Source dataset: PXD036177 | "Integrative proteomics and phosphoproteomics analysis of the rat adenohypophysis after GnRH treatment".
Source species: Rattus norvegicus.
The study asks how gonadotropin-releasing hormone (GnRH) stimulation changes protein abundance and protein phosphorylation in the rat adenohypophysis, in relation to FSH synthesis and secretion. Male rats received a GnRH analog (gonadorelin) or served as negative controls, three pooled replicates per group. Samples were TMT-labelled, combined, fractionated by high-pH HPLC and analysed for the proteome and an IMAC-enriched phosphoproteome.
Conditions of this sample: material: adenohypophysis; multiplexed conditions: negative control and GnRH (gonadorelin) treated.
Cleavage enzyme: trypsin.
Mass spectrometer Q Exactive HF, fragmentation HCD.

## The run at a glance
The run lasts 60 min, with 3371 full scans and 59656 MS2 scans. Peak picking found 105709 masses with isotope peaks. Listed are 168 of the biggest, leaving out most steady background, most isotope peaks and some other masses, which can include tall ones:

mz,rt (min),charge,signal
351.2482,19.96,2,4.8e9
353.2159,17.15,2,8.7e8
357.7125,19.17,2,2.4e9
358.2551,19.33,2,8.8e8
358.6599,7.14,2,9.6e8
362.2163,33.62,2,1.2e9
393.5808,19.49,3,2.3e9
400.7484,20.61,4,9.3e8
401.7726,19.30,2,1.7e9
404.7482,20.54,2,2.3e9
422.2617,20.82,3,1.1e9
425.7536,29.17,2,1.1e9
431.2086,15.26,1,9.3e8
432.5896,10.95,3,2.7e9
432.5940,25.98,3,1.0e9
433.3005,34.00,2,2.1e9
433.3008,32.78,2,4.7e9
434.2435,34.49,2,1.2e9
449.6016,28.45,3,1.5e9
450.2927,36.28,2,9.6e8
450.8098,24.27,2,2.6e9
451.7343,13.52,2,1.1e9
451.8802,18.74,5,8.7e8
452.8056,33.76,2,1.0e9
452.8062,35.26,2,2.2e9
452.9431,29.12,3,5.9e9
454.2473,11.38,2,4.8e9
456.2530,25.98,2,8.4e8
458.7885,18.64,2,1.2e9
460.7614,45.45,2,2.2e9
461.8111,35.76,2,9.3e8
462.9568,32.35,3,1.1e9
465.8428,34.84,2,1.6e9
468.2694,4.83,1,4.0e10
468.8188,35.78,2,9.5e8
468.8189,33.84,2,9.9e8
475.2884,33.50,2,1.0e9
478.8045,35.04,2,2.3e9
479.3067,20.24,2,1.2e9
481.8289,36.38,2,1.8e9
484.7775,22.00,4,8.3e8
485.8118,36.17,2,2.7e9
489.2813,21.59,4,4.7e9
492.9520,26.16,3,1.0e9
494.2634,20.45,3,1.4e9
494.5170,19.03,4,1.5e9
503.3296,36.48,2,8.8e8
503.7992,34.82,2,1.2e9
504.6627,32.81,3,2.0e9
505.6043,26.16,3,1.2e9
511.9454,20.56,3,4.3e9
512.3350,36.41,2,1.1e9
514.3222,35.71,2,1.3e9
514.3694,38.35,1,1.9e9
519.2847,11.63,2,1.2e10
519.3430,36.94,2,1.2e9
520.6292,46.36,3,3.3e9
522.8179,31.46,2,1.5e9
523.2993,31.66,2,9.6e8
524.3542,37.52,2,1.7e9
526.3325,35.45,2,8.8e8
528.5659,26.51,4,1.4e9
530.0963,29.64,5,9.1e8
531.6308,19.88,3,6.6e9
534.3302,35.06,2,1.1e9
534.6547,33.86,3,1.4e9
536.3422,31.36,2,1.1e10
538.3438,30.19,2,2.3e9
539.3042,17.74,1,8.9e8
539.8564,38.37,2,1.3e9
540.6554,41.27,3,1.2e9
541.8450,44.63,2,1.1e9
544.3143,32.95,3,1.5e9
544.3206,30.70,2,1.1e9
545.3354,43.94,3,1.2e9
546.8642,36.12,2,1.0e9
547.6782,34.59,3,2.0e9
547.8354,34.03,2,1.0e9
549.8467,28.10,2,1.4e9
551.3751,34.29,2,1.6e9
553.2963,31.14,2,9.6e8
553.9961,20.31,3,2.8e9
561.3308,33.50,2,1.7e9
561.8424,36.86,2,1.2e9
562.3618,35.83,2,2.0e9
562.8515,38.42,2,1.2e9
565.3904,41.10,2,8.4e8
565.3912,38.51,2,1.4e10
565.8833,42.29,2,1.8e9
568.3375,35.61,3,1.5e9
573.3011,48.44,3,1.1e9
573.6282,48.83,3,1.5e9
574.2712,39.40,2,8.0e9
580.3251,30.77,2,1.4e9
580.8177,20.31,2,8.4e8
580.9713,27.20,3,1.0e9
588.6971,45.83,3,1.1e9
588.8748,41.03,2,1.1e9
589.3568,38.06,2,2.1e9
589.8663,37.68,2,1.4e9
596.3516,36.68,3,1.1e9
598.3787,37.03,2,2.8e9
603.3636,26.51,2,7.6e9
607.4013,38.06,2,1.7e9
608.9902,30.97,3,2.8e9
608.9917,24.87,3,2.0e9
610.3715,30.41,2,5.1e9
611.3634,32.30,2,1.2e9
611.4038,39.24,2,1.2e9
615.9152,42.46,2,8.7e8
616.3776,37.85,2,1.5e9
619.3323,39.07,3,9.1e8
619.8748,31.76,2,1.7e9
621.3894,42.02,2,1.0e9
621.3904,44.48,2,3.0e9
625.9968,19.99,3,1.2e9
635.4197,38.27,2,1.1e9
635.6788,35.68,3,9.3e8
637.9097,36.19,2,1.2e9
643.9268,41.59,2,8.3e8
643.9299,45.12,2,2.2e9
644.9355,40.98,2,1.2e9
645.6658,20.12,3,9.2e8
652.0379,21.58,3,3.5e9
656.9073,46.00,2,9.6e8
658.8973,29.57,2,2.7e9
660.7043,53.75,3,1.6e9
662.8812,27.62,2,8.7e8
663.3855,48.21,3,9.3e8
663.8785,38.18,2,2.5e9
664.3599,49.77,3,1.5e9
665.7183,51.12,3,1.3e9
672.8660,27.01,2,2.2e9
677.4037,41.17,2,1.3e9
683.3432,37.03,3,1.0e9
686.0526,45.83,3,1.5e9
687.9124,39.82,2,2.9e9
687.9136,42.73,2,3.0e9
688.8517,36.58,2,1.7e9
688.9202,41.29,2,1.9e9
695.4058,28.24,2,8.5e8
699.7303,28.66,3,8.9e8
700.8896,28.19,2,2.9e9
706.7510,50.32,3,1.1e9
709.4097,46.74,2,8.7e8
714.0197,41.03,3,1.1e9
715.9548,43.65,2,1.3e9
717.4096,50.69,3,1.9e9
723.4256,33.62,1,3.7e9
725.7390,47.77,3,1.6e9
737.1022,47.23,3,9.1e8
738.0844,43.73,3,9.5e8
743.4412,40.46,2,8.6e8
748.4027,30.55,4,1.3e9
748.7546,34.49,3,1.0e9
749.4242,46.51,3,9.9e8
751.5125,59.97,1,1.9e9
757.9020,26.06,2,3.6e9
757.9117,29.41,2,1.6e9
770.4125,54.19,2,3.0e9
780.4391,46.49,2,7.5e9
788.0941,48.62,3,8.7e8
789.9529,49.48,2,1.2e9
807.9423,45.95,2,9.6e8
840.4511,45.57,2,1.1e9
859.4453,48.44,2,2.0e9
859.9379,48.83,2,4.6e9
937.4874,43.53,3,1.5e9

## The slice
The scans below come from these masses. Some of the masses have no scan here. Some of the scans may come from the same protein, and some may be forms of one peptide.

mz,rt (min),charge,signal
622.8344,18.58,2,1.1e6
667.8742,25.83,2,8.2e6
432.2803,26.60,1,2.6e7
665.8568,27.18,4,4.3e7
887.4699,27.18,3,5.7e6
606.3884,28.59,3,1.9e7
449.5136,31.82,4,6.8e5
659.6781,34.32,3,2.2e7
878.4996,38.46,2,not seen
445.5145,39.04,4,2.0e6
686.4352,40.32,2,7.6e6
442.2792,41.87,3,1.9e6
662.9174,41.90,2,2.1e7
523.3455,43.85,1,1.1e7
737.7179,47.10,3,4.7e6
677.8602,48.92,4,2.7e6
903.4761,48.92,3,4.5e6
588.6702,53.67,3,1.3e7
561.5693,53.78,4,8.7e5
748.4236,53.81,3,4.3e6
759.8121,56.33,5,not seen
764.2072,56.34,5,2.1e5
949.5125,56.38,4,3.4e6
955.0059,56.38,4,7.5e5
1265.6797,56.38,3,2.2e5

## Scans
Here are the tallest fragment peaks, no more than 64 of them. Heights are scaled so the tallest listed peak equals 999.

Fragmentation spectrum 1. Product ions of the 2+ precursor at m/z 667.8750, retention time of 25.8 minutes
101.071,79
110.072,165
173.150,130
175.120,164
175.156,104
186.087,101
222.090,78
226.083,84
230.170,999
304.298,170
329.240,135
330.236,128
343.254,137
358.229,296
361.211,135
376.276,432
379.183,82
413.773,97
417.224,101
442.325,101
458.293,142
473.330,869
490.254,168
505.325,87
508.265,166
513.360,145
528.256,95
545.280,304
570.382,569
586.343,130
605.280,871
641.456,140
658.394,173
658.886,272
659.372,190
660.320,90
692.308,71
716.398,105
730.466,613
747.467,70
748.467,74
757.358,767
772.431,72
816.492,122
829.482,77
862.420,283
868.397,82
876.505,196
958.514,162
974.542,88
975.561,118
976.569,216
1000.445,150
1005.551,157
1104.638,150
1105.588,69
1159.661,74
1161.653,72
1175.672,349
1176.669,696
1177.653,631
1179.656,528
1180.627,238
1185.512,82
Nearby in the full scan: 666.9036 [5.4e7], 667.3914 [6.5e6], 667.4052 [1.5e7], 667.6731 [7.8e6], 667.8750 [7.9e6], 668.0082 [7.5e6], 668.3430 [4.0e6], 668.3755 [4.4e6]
Labelled peaks:
- cleaved tag, 230.170
- b1, 361.211
- y1, 376.276
- y2, 473.330
- b2, 490.254
- b3, 605.280
- b4, 692.308
- y5, 730.466
- b6, 862.420
- y7, 974.542
Top candidate: [+229.1629]-MEN[+0.9840]SAVPK[+229.1629]
Estimated confidence: 99%

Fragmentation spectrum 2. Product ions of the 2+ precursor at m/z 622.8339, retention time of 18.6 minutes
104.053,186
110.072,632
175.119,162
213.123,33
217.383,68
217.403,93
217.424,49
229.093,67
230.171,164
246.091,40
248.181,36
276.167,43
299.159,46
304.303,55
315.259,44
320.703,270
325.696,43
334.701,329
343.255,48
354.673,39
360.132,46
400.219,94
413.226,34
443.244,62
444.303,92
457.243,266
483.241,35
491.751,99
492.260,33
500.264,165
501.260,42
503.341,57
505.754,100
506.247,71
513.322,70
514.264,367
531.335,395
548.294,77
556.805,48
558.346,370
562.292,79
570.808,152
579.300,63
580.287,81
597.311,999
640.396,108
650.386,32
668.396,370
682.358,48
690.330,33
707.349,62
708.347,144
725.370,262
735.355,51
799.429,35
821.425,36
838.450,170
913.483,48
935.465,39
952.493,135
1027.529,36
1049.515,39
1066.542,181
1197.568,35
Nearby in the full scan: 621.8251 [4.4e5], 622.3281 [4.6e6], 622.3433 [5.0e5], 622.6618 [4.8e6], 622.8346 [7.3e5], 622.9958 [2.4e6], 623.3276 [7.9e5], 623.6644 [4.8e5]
Labelled peaks: none
Top candidate: unknown
Several fragments fit a peptide of similar m/z: [+229.1629]-LTSHMNNLQPSHTR, 3+, precursor 622.33. Ions: y1 175.119, y2 276.167, y3 413.226, b2 444.303, b3 531.335, y5 597.311, b4 668.396, y6 725.370, b5 799.429, y7 838.450, y8 952.493, y9 1066.542

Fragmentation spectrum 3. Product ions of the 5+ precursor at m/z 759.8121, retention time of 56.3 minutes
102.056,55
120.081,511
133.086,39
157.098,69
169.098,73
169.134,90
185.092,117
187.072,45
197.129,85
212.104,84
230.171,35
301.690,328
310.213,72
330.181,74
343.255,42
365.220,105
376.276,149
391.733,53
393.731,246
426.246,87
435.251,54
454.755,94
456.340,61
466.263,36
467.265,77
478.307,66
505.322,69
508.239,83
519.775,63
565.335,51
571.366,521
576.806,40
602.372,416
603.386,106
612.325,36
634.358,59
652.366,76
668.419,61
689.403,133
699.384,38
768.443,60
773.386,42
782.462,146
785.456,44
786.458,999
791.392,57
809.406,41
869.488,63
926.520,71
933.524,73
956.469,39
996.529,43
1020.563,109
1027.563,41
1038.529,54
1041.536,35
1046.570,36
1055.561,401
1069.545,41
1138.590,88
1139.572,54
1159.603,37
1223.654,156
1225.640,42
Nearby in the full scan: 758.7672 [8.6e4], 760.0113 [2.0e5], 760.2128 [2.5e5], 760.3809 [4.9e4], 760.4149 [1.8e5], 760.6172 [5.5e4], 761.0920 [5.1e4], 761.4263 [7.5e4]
Labelled peaks:
- imm. E, 102.056
- imm. F, 120.081
- int(SP-CO), 157.098
- int(PA), 169.098
- int(PV-CO), 169.134
- int(SP), 185.092
- int(GE), 187.072
- int(PV), 197.129
- int(PN), 212.104
- cleaved tag, 230.171
- y3++, 301.690
- int(PVL), 310.213
- b1, 343.255
- int(PAPV), 365.220
- y1, 376.276
- y5++, 393.731
- b2, 456.340
- y6++, 467.265
- int(PAPVL), 478.307
- y2, 505.322
- int(PPPTD), 508.239
- int(PAPVLS), 565.335
- b3, 571.366
- y3, 602.372
- b4, 668.419
- y4, 689.403
- y5-H2O, 768.443
- b5, 782.462
- y5, 786.458
- b6, 869.488
- b7, 926.520
- y6, 933.524
- y16++, 996.529
- y7, 1020.563
- a8, 1027.563
- b8-NH3, 1038.529
- b8, 1055.561
- b10, 1223.654
Top candidate: [+229.1629]-ILDPNSGEPAPVLSSPPPTDLSTFLSFPSPEK[+229.1629]
Estimated confidence: 99%

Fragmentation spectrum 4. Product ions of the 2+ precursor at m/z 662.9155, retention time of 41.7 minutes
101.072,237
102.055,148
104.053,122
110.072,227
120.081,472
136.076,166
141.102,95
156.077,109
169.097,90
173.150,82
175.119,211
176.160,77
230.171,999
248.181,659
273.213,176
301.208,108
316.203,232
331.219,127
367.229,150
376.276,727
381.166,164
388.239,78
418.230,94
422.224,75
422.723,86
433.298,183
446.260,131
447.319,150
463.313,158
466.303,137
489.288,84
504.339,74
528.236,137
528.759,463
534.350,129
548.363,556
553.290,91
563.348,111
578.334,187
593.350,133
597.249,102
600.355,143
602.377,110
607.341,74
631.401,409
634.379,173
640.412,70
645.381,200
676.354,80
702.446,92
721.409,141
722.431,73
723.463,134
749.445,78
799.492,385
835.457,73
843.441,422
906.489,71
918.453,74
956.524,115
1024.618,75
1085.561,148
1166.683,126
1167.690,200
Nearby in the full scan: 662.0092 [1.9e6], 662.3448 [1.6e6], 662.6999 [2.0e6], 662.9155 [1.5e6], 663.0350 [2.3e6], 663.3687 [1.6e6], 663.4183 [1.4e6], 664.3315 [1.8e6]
Labelled peaks:
- imm. F, 120.081
- cleaved tag, 230.171
- a1, 273.213
- b1, 301.208
- y1, 376.276
- b2, 388.239
- y2, 463.313
- b3, 489.288
- b4, 602.377
- y4, 723.463
- b5, 749.445
- y7, 1024.618
Top candidate: [+229.1629]-ASTIFLSK[+229.1629]
Estimated confidence: 99%

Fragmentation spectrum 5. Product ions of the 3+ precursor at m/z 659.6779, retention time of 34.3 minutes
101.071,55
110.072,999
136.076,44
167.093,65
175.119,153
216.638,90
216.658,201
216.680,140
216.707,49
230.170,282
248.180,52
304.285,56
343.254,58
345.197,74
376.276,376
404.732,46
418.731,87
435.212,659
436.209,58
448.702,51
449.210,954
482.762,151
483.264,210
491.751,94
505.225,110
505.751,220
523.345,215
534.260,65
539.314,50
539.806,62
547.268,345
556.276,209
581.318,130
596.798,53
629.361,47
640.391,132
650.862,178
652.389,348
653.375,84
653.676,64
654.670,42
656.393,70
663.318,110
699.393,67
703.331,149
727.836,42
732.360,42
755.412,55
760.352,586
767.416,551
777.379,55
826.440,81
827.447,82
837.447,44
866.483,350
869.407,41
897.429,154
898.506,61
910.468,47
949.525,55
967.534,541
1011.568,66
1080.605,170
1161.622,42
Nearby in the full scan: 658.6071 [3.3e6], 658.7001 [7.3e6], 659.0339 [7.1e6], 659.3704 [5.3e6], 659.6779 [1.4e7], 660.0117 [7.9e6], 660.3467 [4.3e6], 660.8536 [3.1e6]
Labelled peaks:
- imm. H, 110.072
- cleaved tag, 230.170
- b1, 345.197
- y1, 376.276
- b6++, 449.210
- b2, 505.225
- b7++, 505.751
- y2, 523.345
- b8-H2O++, 547.268
- b8++, 556.276
- b9-H2O++, 596.798
- y3, 652.389
- p-H2O+++, 653.676
- b10++, 663.318
- b4, 703.331
- a5, 732.360
- b5, 760.352
- y4, 767.416
- y5, 866.483
- y6-H2O, 949.525
- y6, 967.534
- y7, 1080.605
Top candidate: [+229.1629]-DC[+57.0215]PTGHLTVDEFK[+229.1629]
Estimated confidence: 99%

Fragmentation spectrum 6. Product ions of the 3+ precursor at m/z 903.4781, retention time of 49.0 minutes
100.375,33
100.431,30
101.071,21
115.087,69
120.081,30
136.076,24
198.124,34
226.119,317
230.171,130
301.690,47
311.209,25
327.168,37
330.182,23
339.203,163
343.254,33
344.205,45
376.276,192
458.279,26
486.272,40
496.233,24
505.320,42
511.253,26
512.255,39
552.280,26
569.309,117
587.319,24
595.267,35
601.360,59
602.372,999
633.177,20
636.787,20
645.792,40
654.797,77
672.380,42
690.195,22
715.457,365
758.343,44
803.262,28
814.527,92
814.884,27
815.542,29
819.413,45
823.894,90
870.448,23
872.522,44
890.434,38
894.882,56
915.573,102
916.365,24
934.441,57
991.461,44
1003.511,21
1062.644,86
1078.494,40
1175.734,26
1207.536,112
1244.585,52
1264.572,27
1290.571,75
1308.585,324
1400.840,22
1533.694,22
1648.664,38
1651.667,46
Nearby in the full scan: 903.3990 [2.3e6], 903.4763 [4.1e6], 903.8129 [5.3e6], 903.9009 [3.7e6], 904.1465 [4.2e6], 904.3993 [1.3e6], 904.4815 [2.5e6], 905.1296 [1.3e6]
Labelled peaks:
- imm. Q, 101.071
- imm. F, 120.081
- int(PQ-CO), 198.124
- int(PQ), 226.119
- cleaved tag, 230.171
- y3++, 301.690
- int(TPQ), 327.168
- int(PQL), 339.203
- b1, 343.254
- y1, 376.276
- int(PQLF), 486.272
- y2, 505.320
- int(PQLFT), 587.319
- y3, 602.372
- b4, 672.380
- y4, 715.457
- y5, 814.527
- b5, 819.413
- b6-CH4SO, 870.448
- y6, 915.573
- b6, 934.441
- b7, 991.461
- y7, 1062.644
- b8, 1078.494
- y8, 1175.734
- b9, 1207.536
- b10-CH4SO, 1244.585
- b10-H2O, 1290.571
- b10, 1308.585
- y10, 1400.840
- b12, 1533.694
Top candidate: [+229.1629]-IEEAM[+15.9949]DGSETPQLFTVLPEK[+229.1629]
Estimated confidence: 99%

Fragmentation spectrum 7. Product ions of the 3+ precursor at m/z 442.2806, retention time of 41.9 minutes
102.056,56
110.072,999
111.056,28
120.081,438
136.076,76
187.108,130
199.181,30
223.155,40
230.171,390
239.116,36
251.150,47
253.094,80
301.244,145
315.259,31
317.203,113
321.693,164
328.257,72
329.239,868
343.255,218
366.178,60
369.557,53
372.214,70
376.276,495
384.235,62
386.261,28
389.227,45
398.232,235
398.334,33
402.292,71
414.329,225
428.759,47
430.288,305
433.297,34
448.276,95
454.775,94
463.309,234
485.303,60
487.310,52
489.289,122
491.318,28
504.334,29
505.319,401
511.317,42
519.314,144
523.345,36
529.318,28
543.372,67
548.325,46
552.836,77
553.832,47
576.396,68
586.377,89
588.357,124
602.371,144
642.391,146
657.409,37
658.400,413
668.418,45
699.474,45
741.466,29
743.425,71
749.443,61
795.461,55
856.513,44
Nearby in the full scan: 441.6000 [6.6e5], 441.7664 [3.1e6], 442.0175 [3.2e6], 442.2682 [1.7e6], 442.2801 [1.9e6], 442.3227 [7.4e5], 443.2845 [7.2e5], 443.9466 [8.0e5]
Same neutral mass as scan 4, at another charge and at about the same time. Recurring here: scan 4's b3, b4, b5, y1 and y2.
Labelled peaks:
- imm. F, 120.081
- y2-H2O++, 223.155
- cleaved tag, 230.171
- y1, 376.276
- y2, 463.309
- b3, 489.289
- y3, 576.396
- b4, 602.371
- b5, 749.443
Top candidate: [+229.1629]-ASTIFLSK[+229.1629]
Estimated confidence: 98%

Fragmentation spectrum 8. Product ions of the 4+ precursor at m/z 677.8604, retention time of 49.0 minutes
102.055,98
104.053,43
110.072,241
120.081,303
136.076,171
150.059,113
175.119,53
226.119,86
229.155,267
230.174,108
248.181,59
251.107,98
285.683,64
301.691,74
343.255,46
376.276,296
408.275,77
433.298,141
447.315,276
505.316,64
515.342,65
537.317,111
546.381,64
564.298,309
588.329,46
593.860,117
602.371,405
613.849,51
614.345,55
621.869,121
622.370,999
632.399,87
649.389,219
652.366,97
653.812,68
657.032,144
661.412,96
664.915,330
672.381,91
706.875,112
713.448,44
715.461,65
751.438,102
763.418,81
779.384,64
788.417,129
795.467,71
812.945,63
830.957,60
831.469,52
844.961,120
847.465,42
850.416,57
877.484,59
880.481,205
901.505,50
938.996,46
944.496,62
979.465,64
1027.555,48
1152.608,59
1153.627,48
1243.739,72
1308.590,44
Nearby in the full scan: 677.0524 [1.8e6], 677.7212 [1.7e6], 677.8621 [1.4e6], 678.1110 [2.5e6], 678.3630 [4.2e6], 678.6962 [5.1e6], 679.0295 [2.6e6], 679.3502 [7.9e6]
The same neutral mass as scan 6, in a different charge state and at about the same time. The peaks in common include that scan's b1, b4, b10, y1, y2, y3, y3++ and y4.
Labelled peaks:
- imm. E, 102.055
- imm. M, 104.053
- imm. F, 120.081
- y3++, 301.691
- b1, 343.255
- y1, 376.276
- y2, 505.316
- y3, 602.371
- b4, 672.381
- y4, 715.461
- y11++, 751.438
- b10, 1308.590
Top candidate: [+229.1629]-IEEAM[+15.9949]DGSETPQLFTVLPEK[+229.1629]
Estimated confidence: 90%

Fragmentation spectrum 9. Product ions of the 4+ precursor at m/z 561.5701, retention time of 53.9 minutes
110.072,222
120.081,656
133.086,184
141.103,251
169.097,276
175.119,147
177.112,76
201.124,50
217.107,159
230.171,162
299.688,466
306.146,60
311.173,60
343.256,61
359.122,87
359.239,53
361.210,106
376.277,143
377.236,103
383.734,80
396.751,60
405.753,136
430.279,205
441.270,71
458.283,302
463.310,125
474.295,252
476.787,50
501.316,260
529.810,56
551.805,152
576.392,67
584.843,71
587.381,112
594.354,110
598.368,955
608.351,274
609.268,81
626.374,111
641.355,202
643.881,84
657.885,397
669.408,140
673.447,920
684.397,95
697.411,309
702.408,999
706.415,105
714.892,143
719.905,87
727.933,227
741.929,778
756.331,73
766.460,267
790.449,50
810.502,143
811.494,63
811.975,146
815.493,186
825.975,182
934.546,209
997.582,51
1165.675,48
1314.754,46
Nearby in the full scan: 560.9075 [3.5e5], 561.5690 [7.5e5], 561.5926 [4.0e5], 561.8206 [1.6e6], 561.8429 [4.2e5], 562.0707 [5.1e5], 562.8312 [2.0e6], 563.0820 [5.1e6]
Labelled peaks:
- imm. H, 110.072
- imm. F, 120.081
- cleaved tag, 230.171
- int(DEN), 359.122
- b1, 361.210
- y1, 376.277
- y5-H2O++, 396.751
- y5++, 405.753
- y2, 463.310
- b2, 474.295
- y3, 576.392
- b3, 587.381
- y9++, 641.355
- y4, 673.447
- b4-H2O, 684.397
- b4, 702.408
- y10++, 714.892
- y5, 810.502
- b5, 815.493
Top candidate: [+229.1629]-MLLDIFDENLHPLSK[+229.1629]
Estimated confidence: 99%

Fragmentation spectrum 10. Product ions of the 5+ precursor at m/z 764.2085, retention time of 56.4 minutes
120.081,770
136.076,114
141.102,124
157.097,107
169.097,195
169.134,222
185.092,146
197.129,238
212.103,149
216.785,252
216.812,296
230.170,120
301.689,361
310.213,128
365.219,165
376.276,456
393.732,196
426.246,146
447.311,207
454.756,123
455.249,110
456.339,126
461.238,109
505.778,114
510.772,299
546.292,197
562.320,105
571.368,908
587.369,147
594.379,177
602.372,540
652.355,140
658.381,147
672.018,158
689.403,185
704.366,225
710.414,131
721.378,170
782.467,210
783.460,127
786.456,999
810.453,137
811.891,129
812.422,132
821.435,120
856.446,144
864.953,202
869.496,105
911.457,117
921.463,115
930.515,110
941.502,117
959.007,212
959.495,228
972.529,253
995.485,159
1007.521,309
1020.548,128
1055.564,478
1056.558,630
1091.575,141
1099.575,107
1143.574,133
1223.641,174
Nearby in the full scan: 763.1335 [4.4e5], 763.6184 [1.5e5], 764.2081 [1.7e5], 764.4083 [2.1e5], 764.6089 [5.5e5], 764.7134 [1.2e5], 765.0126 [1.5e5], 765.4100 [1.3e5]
Labelled peaks:
- imm. F, 120.081
- int(PA-CO), 141.102
- int(SP-CO), 157.097
- int(PA), 169.097
- int(PV-CO), 169.134
- int(SP), 185.092
- int(PV), 197.129
- int(PN), 212.103
- cleaved tag, 230.170
- y3++, 301.689
- int(PVL), 310.213
- int(PAPV), 365.219
- y1, 376.276
- y5++, 393.732
- b2, 456.339
- b3, 571.368
- y3, 602.372
- y4, 689.403
- b5, 782.467
- y5, 786.456
- b6, 869.496
- y16++, 1007.521
- y7, 1020.548
- b8, 1055.564
- b8 13C, 1056.558
- y18++, 1099.575
- b10, 1223.641
Top candidate: [+229.1629]-ILDPNSGEPAPVLSSPPPTDLSTFLSFPSPEK[+229.1629] and a sodium ion in place of a proton (+21.982 Da), position not fixed by the fragments
Estimated confidence: 40%

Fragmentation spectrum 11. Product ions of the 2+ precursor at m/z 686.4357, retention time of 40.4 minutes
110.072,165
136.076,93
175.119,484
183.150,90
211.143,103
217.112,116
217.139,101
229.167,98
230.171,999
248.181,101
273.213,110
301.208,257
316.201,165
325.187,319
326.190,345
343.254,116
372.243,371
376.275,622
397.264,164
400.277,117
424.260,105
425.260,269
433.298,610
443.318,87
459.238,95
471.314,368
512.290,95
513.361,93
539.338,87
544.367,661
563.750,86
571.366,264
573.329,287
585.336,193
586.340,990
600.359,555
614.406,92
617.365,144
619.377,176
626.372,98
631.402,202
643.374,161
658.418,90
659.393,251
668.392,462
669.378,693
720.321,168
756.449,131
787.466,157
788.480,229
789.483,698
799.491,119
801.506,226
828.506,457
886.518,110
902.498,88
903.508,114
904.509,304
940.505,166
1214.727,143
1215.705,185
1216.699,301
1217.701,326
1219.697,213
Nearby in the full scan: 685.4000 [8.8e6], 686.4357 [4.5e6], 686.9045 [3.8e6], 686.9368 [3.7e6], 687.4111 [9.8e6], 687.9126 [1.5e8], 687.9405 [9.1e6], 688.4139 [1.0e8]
Labelled peaks:
- cleaved tag, 230.171
- y1, 376.275
- b2, 400.277
- b3, 513.361
- y3, 544.367
- b4, 614.406
- y4, 659.393
- b6, 828.506
Top candidate: [+229.1629]-GLLTVDPAK[+229.1629]
Estimated confidence: 90%

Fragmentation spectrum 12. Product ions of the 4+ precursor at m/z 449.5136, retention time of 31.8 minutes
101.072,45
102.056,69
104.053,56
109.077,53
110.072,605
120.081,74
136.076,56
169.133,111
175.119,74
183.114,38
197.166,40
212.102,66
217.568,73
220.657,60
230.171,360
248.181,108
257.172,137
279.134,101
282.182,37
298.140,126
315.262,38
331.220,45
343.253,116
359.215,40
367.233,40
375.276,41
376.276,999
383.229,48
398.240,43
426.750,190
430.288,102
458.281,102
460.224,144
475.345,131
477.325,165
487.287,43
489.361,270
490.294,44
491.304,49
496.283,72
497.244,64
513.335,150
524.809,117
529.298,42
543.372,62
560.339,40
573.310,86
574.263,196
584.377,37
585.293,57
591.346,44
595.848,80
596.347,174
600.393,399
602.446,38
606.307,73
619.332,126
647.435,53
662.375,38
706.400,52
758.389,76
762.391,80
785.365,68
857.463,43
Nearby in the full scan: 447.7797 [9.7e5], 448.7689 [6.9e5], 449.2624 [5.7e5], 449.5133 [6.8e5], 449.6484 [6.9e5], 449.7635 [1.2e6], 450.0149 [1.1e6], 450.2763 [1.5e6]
Labelled peaks:
- imm. M, 104.053
- imm. H, 110.072
- int(PN), 212.102
- cleaved tag, 230.171
- y2++, 257.172
- a1, 315.262
- b1, 343.253
- y1, 376.276
- y5++, 398.240
- y6++, 426.750
- b2, 430.288
- y2, 513.335
- y8++, 524.809
- b3, 543.372
- y3, 584.377
- b4, 600.393
Top candidate: [+229.1629]-ISLGM[+15.9949]PVGPNAHK[+229.1629]
Estimated confidence: 99%

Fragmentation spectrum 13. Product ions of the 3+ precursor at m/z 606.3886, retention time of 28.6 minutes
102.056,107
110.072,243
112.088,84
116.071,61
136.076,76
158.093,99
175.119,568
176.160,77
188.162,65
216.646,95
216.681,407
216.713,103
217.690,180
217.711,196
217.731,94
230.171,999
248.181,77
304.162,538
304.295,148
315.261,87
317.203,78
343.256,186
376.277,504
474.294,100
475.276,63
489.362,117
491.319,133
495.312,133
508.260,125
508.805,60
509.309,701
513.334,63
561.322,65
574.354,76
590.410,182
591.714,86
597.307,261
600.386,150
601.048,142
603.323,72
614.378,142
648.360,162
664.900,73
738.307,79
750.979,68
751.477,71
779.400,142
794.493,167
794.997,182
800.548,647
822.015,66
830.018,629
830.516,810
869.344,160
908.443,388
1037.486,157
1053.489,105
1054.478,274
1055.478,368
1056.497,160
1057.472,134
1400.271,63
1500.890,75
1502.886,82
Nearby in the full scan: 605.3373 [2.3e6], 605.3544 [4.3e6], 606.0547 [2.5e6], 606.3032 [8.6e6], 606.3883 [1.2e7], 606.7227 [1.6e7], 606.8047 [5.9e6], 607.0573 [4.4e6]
Labelled peaks:
- cleaved tag, 230.171
- b1, 317.203
- y1, 376.277
- b3, 475.276
- y2, 489.362
- b6++, 509.309
- y3, 590.410
- p-H2O+++, 600.386
- b4, 603.323
- b8++, 614.378
- b9++, 664.900
- y10++, 750.979
- y10++ 13C, 751.477
- y5, 800.548
Top candidate: [+229.1629]-SSAQGK[+229.1629]PLTLK[+229.1629]
Estimated confidence: 99%
Probably mixed in: [+229.1629]-LMSSMEER, 2+, precursor 606.30. Ions: y1 175.119, y2 304.162, b2 474.294, b4 648.360, y6 738.307, b5 779.400, b6 908.443, b7 1037.486

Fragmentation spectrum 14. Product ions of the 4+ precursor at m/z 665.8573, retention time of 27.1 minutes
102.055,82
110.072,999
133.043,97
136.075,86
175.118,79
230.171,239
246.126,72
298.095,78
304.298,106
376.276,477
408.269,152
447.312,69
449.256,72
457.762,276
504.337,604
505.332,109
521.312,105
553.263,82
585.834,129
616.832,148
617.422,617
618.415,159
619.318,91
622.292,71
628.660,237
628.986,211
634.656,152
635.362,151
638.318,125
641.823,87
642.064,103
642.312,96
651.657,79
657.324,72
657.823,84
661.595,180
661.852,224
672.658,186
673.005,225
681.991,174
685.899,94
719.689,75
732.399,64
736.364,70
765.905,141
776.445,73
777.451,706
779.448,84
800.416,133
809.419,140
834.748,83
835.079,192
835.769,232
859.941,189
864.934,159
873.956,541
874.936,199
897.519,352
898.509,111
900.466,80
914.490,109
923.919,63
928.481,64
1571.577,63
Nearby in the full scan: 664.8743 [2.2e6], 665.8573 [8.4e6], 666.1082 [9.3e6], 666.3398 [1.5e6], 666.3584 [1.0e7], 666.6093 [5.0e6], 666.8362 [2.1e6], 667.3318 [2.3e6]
Labelled peaks:
- imm. E, 102.055
- imm. H, 110.072
- imm. C(cam), 133.043
- cleaved tag, 230.171
- int(HC[+57.0215]), 298.095
- y1, 376.276
- b3++, 408.269
- y5++, 457.762
- y2, 504.337
- b5++, 521.312
- b6++, 585.834
- y3, 617.422
- b12+++, 628.660
- b7++, 635.362
- p-NH3++++, 661.595
- b13+++, 681.991
- b8++, 685.899
- b14+++, 719.689
- b9++, 765.905
- y4, 777.451
- b10-H2O++, 800.416
- b10++, 809.419
- b11-H2O++, 864.934
- b11++, 873.956
- y5, 914.490
Top candidate: [+229.1629]-EVK[+229.1629]PEEVTC[+57.0215]SEHC[+57.0215]LQK[+229.1629]
Estimated confidence: 99%

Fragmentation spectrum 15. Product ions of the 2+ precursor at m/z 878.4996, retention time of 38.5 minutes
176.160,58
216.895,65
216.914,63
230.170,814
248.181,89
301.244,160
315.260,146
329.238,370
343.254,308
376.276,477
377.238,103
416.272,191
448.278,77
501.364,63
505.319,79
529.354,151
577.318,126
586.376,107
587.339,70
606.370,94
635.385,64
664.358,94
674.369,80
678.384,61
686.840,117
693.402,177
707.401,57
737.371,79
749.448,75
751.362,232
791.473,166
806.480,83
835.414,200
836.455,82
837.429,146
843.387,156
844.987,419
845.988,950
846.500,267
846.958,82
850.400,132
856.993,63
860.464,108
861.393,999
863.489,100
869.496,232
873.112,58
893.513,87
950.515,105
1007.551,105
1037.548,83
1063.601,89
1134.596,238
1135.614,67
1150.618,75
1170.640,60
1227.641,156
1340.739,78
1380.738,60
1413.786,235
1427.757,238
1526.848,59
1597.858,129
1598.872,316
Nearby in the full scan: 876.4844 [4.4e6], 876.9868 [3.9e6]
Labelled peaks:
- cleaved tag, 230.170
- a1, 301.244
- b1, 329.238
- y1, 376.276
- b2, 416.272
- a3, 501.364
- y2, 505.319
- b3, 529.354
- b4, 586.376
- y3, 606.370
- y4, 693.402
- b5, 749.448
- y5, 806.480
- b6, 863.489
- p-H2O++, 869.496
- y6, 893.513
- b7, 950.515
- y7, 1007.551
- b8, 1063.601
- b9, 1150.618
- y9, 1227.641
- y10, 1340.739
- b11, 1380.738
- y11, 1427.757
Top candidate: [+229.1629]-VSLGYNSLSTEK[+229.1629]
Estimated confidence: 99%

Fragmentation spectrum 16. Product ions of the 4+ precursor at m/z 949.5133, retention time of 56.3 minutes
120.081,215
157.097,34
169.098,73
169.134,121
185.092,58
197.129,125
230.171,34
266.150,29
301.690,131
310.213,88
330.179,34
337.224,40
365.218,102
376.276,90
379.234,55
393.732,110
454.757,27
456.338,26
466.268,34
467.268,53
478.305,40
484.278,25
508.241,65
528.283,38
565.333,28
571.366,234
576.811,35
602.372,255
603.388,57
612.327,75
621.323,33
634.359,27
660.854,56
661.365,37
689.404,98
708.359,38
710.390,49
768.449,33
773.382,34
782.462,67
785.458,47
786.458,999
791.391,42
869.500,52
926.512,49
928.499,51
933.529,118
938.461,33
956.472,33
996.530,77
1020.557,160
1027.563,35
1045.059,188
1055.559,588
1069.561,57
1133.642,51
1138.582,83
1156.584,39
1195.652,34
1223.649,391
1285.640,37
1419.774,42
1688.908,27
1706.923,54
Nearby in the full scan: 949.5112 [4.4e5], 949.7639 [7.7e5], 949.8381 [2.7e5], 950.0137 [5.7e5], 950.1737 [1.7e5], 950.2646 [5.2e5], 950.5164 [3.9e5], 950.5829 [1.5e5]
Same neutral mass as scan 3, at another charge and at about the same time. The peaks in common include scan 3's y3++, y4, y5, y5++, y6, y6++, y7 and y16++.
Labelled peaks:
- imm. F, 120.081
- int(SP-CO), 157.097
- int(PA), 169.098
- int(PV-CO), 169.134
- int(SP), 185.092
- int(PV), 197.129
- cleaved tag, 230.171
- int(PAP), 266.150
- y3++, 301.690
- int(PVL), 310.213
- int(PAPV), 365.218
- y1, 376.276
- y5++, 393.732
- b2, 456.338
- y6++, 467.268
- int(PAPVL), 478.305
- int(PVLSS), 484.278
- int(PPPTD), 508.241
- int(PAPVLS), 565.333
- b3, 571.366
- y3, 602.372
- int(PPPTDL), 621.323
- y4, 689.404
- y5-H2O, 768.449
- b5, 782.462
- y5, 786.458
- b6, 869.500
- b7, 926.512
- y6, 933.529
- y16++, 996.530
- y7, 1020.557
- a8, 1027.563
- y17++, 1045.059
- b8, 1055.559
- y8, 1133.642
- a10, 1195.652
- b10, 1223.649
- b12, 1419.774
- b15-H2O, 1688.908
- b15, 1706.923
Top candidate: [+229.1629]-ILDPNSGEPAPVLSSPPPTDLSTFLSFPSPEK[+229.1629]
Estimated confidence: 99%

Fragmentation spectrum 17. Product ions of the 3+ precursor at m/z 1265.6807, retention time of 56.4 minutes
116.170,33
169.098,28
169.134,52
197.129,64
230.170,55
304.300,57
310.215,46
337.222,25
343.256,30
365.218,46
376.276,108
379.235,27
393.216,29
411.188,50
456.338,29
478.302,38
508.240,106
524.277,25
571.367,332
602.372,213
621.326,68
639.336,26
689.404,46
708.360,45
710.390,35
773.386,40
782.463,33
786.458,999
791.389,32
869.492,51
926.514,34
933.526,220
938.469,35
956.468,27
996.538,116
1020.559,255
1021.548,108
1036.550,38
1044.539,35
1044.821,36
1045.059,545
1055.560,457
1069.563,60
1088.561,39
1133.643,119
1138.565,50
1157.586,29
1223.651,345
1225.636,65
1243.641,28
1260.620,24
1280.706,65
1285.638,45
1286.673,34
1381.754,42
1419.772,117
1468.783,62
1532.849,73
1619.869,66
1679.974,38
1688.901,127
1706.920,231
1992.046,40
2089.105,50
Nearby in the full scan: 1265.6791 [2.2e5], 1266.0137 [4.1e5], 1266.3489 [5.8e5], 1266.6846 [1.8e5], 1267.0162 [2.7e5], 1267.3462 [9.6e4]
Same neutral mass as scan 16, at another charge and at about the same time. Recurring here: that scan's y3, y4, y5, y6, y7, y8, y16++ and y17++.
Labelled peaks:
- int(PA), 169.098
- int(PV-CO), 169.134
- int(PV), 197.129
- cleaved tag, 230.170
- int(PVL), 310.215
- b1, 343.256
- int(PAPV), 365.218
- y1, 376.276
- int(PPPT), 393.216
- int(PPTD), 411.188
- b2, 456.338
- int(PAPVL), 478.302
- int(PPPTD), 508.240
- b3, 571.367
- y3, 602.372
- int(PPPTDL), 621.326
- y4, 689.404
- b5, 782.463
- y5, 786.458
- b6, 869.492
- b7, 926.514
- y6, 933.526
- y16++, 996.538
- y7, 1020.559
- y17-NH3++, 1036.550
- y17++, 1045.059
- b8, 1055.560
- y8, 1133.643
- b10, 1223.651
- y9, 1280.706
- y10, 1381.754
- b12, 1419.772
- y11, 1468.783
- b13, 1532.849
- b15-H2O, 1688.901
- b15, 1706.920
- y16, 1992.046
- y17, 2089.105
Top candidate: [+229.1629]-ILDPNSGEPAPVLSSPPPTDLSTFLSFPSPEK[+229.1629]
Estimated confidence: 99%

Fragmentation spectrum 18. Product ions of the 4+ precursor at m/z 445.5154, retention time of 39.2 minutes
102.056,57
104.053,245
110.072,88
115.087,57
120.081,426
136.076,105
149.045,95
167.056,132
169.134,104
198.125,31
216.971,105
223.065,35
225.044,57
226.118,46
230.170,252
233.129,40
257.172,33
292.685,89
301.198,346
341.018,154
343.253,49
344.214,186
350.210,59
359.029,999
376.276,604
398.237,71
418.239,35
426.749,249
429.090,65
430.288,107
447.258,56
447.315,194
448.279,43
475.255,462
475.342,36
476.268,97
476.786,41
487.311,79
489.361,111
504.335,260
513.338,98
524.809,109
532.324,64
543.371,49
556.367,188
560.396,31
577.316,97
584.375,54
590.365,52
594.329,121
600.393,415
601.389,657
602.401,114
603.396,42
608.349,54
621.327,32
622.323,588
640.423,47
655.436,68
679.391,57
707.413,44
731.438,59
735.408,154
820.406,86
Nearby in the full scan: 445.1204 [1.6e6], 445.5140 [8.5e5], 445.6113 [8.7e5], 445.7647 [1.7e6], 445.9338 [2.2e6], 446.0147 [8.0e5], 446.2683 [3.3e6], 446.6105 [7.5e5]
Against scan 12, the neutral mass is about 15.99 Da lighter. Shared peaks include that scan's b4, y1, y2, y2++, y3, y5++, y6++ and y8++.
Labelled peaks:
- imm. M, 104.053
- imm. H, 110.072
- cleaved tag, 230.170
- y2++, 257.172
- y3++, 292.685
- b1, 343.253
- y8+++, 350.210
- y1, 376.276
- y5++, 398.237
- y6-NH3++, 418.239
- y6++, 426.749
- b2, 430.288
- y2, 513.338
- y8++, 524.809
- b3, 543.371
- y3, 584.375
- b4, 600.393
- b5, 731.438
Top candidate: [+229.1629]-ISLGMPVGPNAHK[+229.1629]
Estimated confidence: 99%

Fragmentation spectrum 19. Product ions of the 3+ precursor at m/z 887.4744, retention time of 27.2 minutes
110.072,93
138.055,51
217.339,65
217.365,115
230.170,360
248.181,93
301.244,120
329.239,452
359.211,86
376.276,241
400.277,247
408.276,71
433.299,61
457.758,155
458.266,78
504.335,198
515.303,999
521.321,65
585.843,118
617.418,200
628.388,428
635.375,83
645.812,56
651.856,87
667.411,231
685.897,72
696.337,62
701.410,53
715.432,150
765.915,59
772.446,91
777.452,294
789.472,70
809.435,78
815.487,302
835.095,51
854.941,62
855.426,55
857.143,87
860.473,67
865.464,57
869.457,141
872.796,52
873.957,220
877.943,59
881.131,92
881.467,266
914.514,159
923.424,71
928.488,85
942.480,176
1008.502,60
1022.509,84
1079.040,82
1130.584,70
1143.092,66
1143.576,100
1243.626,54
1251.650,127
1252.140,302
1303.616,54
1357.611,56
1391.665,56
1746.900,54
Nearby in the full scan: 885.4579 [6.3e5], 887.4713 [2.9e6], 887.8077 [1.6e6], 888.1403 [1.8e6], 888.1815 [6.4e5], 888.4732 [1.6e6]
Same neutral mass as scan 14, in a different charge state and at about the same time. The peaks in common include that scan's b9++, b10++, b11++, y1, y2, y3, y4 and y5++.
Labelled peaks:
- imm. H, 110.072
- cleaved tag, 230.170
- b1, 359.211
- y1, 376.276
- b3++, 408.276
- y5++, 457.758
- y2, 504.335
- b5++, 521.321
- b6++, 585.843
- y3, 617.418
- b7++, 635.375
- y8++, 645.812
- b8++, 685.897
- y9++, 696.337
- b9++, 765.915
- y4, 777.452
- b10++, 809.435
- b11++, 873.957
- p-H2O+++, 881.467
- y5, 914.514
- b12++, 942.480
- b13++, 1022.509
- b14++, 1079.040
- y7, 1130.584
- y15-NH3++, 1143.092
- y9, 1391.665
- b11, 1746.900
Top candidate: [+229.1629]-EVK[+229.1629]PEEVTC[+57.0215]SEHC[+57.0215]LQK[+229.1629]
Estimated confidence: 99%

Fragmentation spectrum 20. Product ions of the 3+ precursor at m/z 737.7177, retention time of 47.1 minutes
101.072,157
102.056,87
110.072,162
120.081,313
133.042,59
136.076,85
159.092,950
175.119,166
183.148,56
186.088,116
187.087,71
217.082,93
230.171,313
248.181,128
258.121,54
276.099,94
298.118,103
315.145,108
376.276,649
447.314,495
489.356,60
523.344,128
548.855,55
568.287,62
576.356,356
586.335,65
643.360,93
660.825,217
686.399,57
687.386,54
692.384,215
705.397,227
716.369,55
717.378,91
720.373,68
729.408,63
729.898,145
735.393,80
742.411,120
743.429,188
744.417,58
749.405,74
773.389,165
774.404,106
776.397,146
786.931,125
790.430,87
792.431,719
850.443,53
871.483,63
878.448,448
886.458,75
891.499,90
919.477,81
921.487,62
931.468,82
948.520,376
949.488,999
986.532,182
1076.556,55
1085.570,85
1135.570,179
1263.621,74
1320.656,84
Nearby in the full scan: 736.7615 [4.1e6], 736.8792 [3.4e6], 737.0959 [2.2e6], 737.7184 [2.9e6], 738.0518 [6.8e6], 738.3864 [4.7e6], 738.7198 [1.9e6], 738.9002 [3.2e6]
Labelled peaks:
- imm. Q, 101.072
- imm. E, 102.056
- imm. F, 120.081
- imm. W, 159.092
- int(QG), 186.088
- int(SE), 217.082
- cleaved tag, 230.171
- int(WQ), 315.145
- y1, 376.276
- y2, 447.314
- y3, 576.356
- y4-H2O, 687.386
- b4, 692.384
- y4, 705.397
- b5, 749.405
- y5, 792.431
- b6, 878.448
- y6, 891.499
- a7, 921.487
- b7-H2O, 931.468
- y7, 948.520
- b7, 949.488
- b8, 1135.570
- b9, 1263.621
- b10, 1320.656
Top candidate: [+229.1629]-FSLDGEAWQGVSEEAK[+229.1629]
Estimated confidence: 99%

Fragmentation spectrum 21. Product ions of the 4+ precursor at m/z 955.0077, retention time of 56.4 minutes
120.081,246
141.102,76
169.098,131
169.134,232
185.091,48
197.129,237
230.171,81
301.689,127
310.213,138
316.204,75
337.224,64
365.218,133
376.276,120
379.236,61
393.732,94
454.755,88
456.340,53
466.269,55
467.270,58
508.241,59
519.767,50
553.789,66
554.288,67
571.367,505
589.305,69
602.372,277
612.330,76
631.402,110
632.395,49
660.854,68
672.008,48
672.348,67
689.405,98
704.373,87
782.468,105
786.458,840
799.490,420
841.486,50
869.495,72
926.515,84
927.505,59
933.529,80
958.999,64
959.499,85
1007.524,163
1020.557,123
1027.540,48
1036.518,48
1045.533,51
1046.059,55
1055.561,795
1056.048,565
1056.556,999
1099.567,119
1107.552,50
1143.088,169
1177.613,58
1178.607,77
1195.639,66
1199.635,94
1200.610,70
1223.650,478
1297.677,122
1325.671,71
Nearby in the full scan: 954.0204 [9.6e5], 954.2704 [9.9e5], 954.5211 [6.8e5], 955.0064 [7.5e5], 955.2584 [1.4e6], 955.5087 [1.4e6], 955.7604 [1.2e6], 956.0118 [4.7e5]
Compared with scan 3, the neutral mass is about 21.98 Da heavier. Shared peaks include that scan's y3, y3++, y4, y5, y5++, y6, y6++ and y7. Moved by the same mass, divided by the ion's charge: scan 3's y16++ to 1007.524.
Labelled peaks:
- imm. F, 120.081
- int(PA-CO), 141.102
- int(PA), 169.098
- int(PV-CO), 169.134
- int(SP), 185.091
- int(PV), 197.129
- cleaved tag, 230.171
- y3++, 301.689
- int(PVL), 310.213
- int(PAPV), 365.218
- y1, 376.276
- y5++, 393.732
- b2, 456.340
- y6++, 467.270
- b3, 571.367
- y3, 602.372
- y4, 689.405
- b5, 782.468
- y5, 786.458
- b6, 869.495
- b7, 926.515
- y6, 933.529
- y15++, 958.999
- y15++ 13C, 959.499
- y16++, 1007.524
- y7, 1020.557
- b8, 1055.561
- y17++, 1056.048
- y17++ 13C, 1056.556
- y18++, 1099.567
- y19++, 1143.088
- y20++, 1199.635
- b10, 1223.650
- y22++, 1297.677
Top candidate: [+229.1629]-ILDPNSGEPAPVLSSPPPTDLSTFLSFPSPEK[+229.1629] plus a sodium ion in place of a proton (+21.982 Da), site not determined
Estimated confidence: 90%

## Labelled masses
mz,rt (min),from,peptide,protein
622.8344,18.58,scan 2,not assigned,-
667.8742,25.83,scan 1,[+229.1629]-MEN[+0.9840]SAVPK[+229.1629],Sf3b2
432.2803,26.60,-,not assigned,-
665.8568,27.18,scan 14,[+229.1629]-EVK[+229.1629]PEEVTC[+57.0215]SEHC[+57.0215]LQK[+229.1629],Timm9
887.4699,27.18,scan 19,[+229.1629]-EVK[+229.1629]PEEVTC[+57.0215]SEHC[+57.0215]LQK[+229.1629],Timm9
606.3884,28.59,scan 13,[+229.1629]-SSAQGK[+229.1629]PLTLK[+229.1629],Rangap1
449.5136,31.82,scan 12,[+229.1629]-ISLGM[+15.9949]PVGPNAHK[+229.1629],Sf3b2
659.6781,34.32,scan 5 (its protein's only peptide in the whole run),[+229.1629]-DC[+57.0215]PTGHLTVDEFK[+229.1629],Hpcal1 (rests on one peptide)
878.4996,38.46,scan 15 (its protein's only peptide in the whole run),[+229.1629]-VSLGYNSLSTEK[+229.1629],Tlcd4 (rests on one peptide)
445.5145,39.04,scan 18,[+229.1629]-ISLGMPVGPNAHK[+229.1629],Sf3b2
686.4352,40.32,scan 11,[+229.1629]-GLLTVDPAK[+229.1629],Rps6ka4
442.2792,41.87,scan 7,[+229.1629]-ASTIFLSK[+229.1629],"Similar to 5730405I09Rik protein (Predicted), isoform CRA_b (A6KPN3)"
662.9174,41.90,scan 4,[+229.1629]-ASTIFLSK[+229.1629],"Similar to 5730405I09Rik protein (Predicted), isoform CRA_b (A6KPN3)"
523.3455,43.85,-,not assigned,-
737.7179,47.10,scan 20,[+229.1629]-FSLDGEAWQGVSEEAK[+229.1629],Rps6ka4
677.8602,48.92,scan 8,[+229.1629]-IEEAM[+15.9949]DGSETPQLFTVLPEK[+229.1629],Sf3b2
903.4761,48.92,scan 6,[+229.1629]-IEEAM[+15.9949]DGSETPQLFTVLPEK[+229.1629],Sf3b2
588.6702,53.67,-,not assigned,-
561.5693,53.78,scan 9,[+229.1629]-MLLDIFDENLHPLSK[+229.1629],"Similar to 5730405I09Rik protein (Predicted), isoform CRA_b (A6KPN3)"
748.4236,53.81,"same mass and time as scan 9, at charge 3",[+229.1629]-MLLDIFDENLHPLSK[+229.1629],"Similar to 5730405I09Rik protein (Predicted), isoform CRA_b (A6KPN3)"
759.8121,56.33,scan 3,[+229.1629]-ILDPNSGEPAPVLSSPPPTDLSTFLSFPSPEK[+229.1629],Rangap1
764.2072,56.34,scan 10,"[+229.1629]-ILDPNSGEPAPVLSSPPPTDLSTFLSFPSPEK[+229.1629], carrying a sodium ion in place of a proton (+21.982 Da) at an undetermined site (only a guess)","Rangap1, if the peptide is right"
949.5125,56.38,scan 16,[+229.1629]-ILDPNSGEPAPVLSSPPPTDLSTFLSFPSPEK[+229.1629],Rangap1
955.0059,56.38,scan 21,[+229.1629]-ILDPNSGEPAPVLSSPPPTDLSTFLSFPSPEK[+229.1629] + a sodium ion in place of a proton (+21.982 Da) (site open),Rangap1
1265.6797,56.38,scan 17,[+229.1629]-ILDPNSGEPAPVLSSPPPTDLSTFLSFPSPEK[+229.1629],Rangap1

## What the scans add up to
- Scans 1, 6, 8, 12 and 18: 3 peptides of Splicing factor 3b, subunit 2 (Predicted), isoform CRA_a (Sf3b2, A6HZ38). These scans cover residues 396-403, 598-610 and 754-773 of its 878 residues.
- Scans 3, 13, 16, 17 and 21: 2 peptides of Ran GTPase-activating protein 1 (Rangap1, A0A0G2K5R3). These scans cover residues 221-231 and 461-492 of its 634 residues. Scan 10 may belong here too.
- Scans 4, 7 and 9: 2 peptides of Similar to 5730405I09Rik protein (Predicted), isoform CRA_b (RGD1565969_predicted, A6KPN3). These scans cover residues 11-18 and 86-100 of its 360 residues.
- Scans 11 and 20: 2 peptides of Ribosomal protein S6 kinase (Rps6ka4, D3ZSB7). These scans cover residues 633-648 and 653-661 of its 773 residues.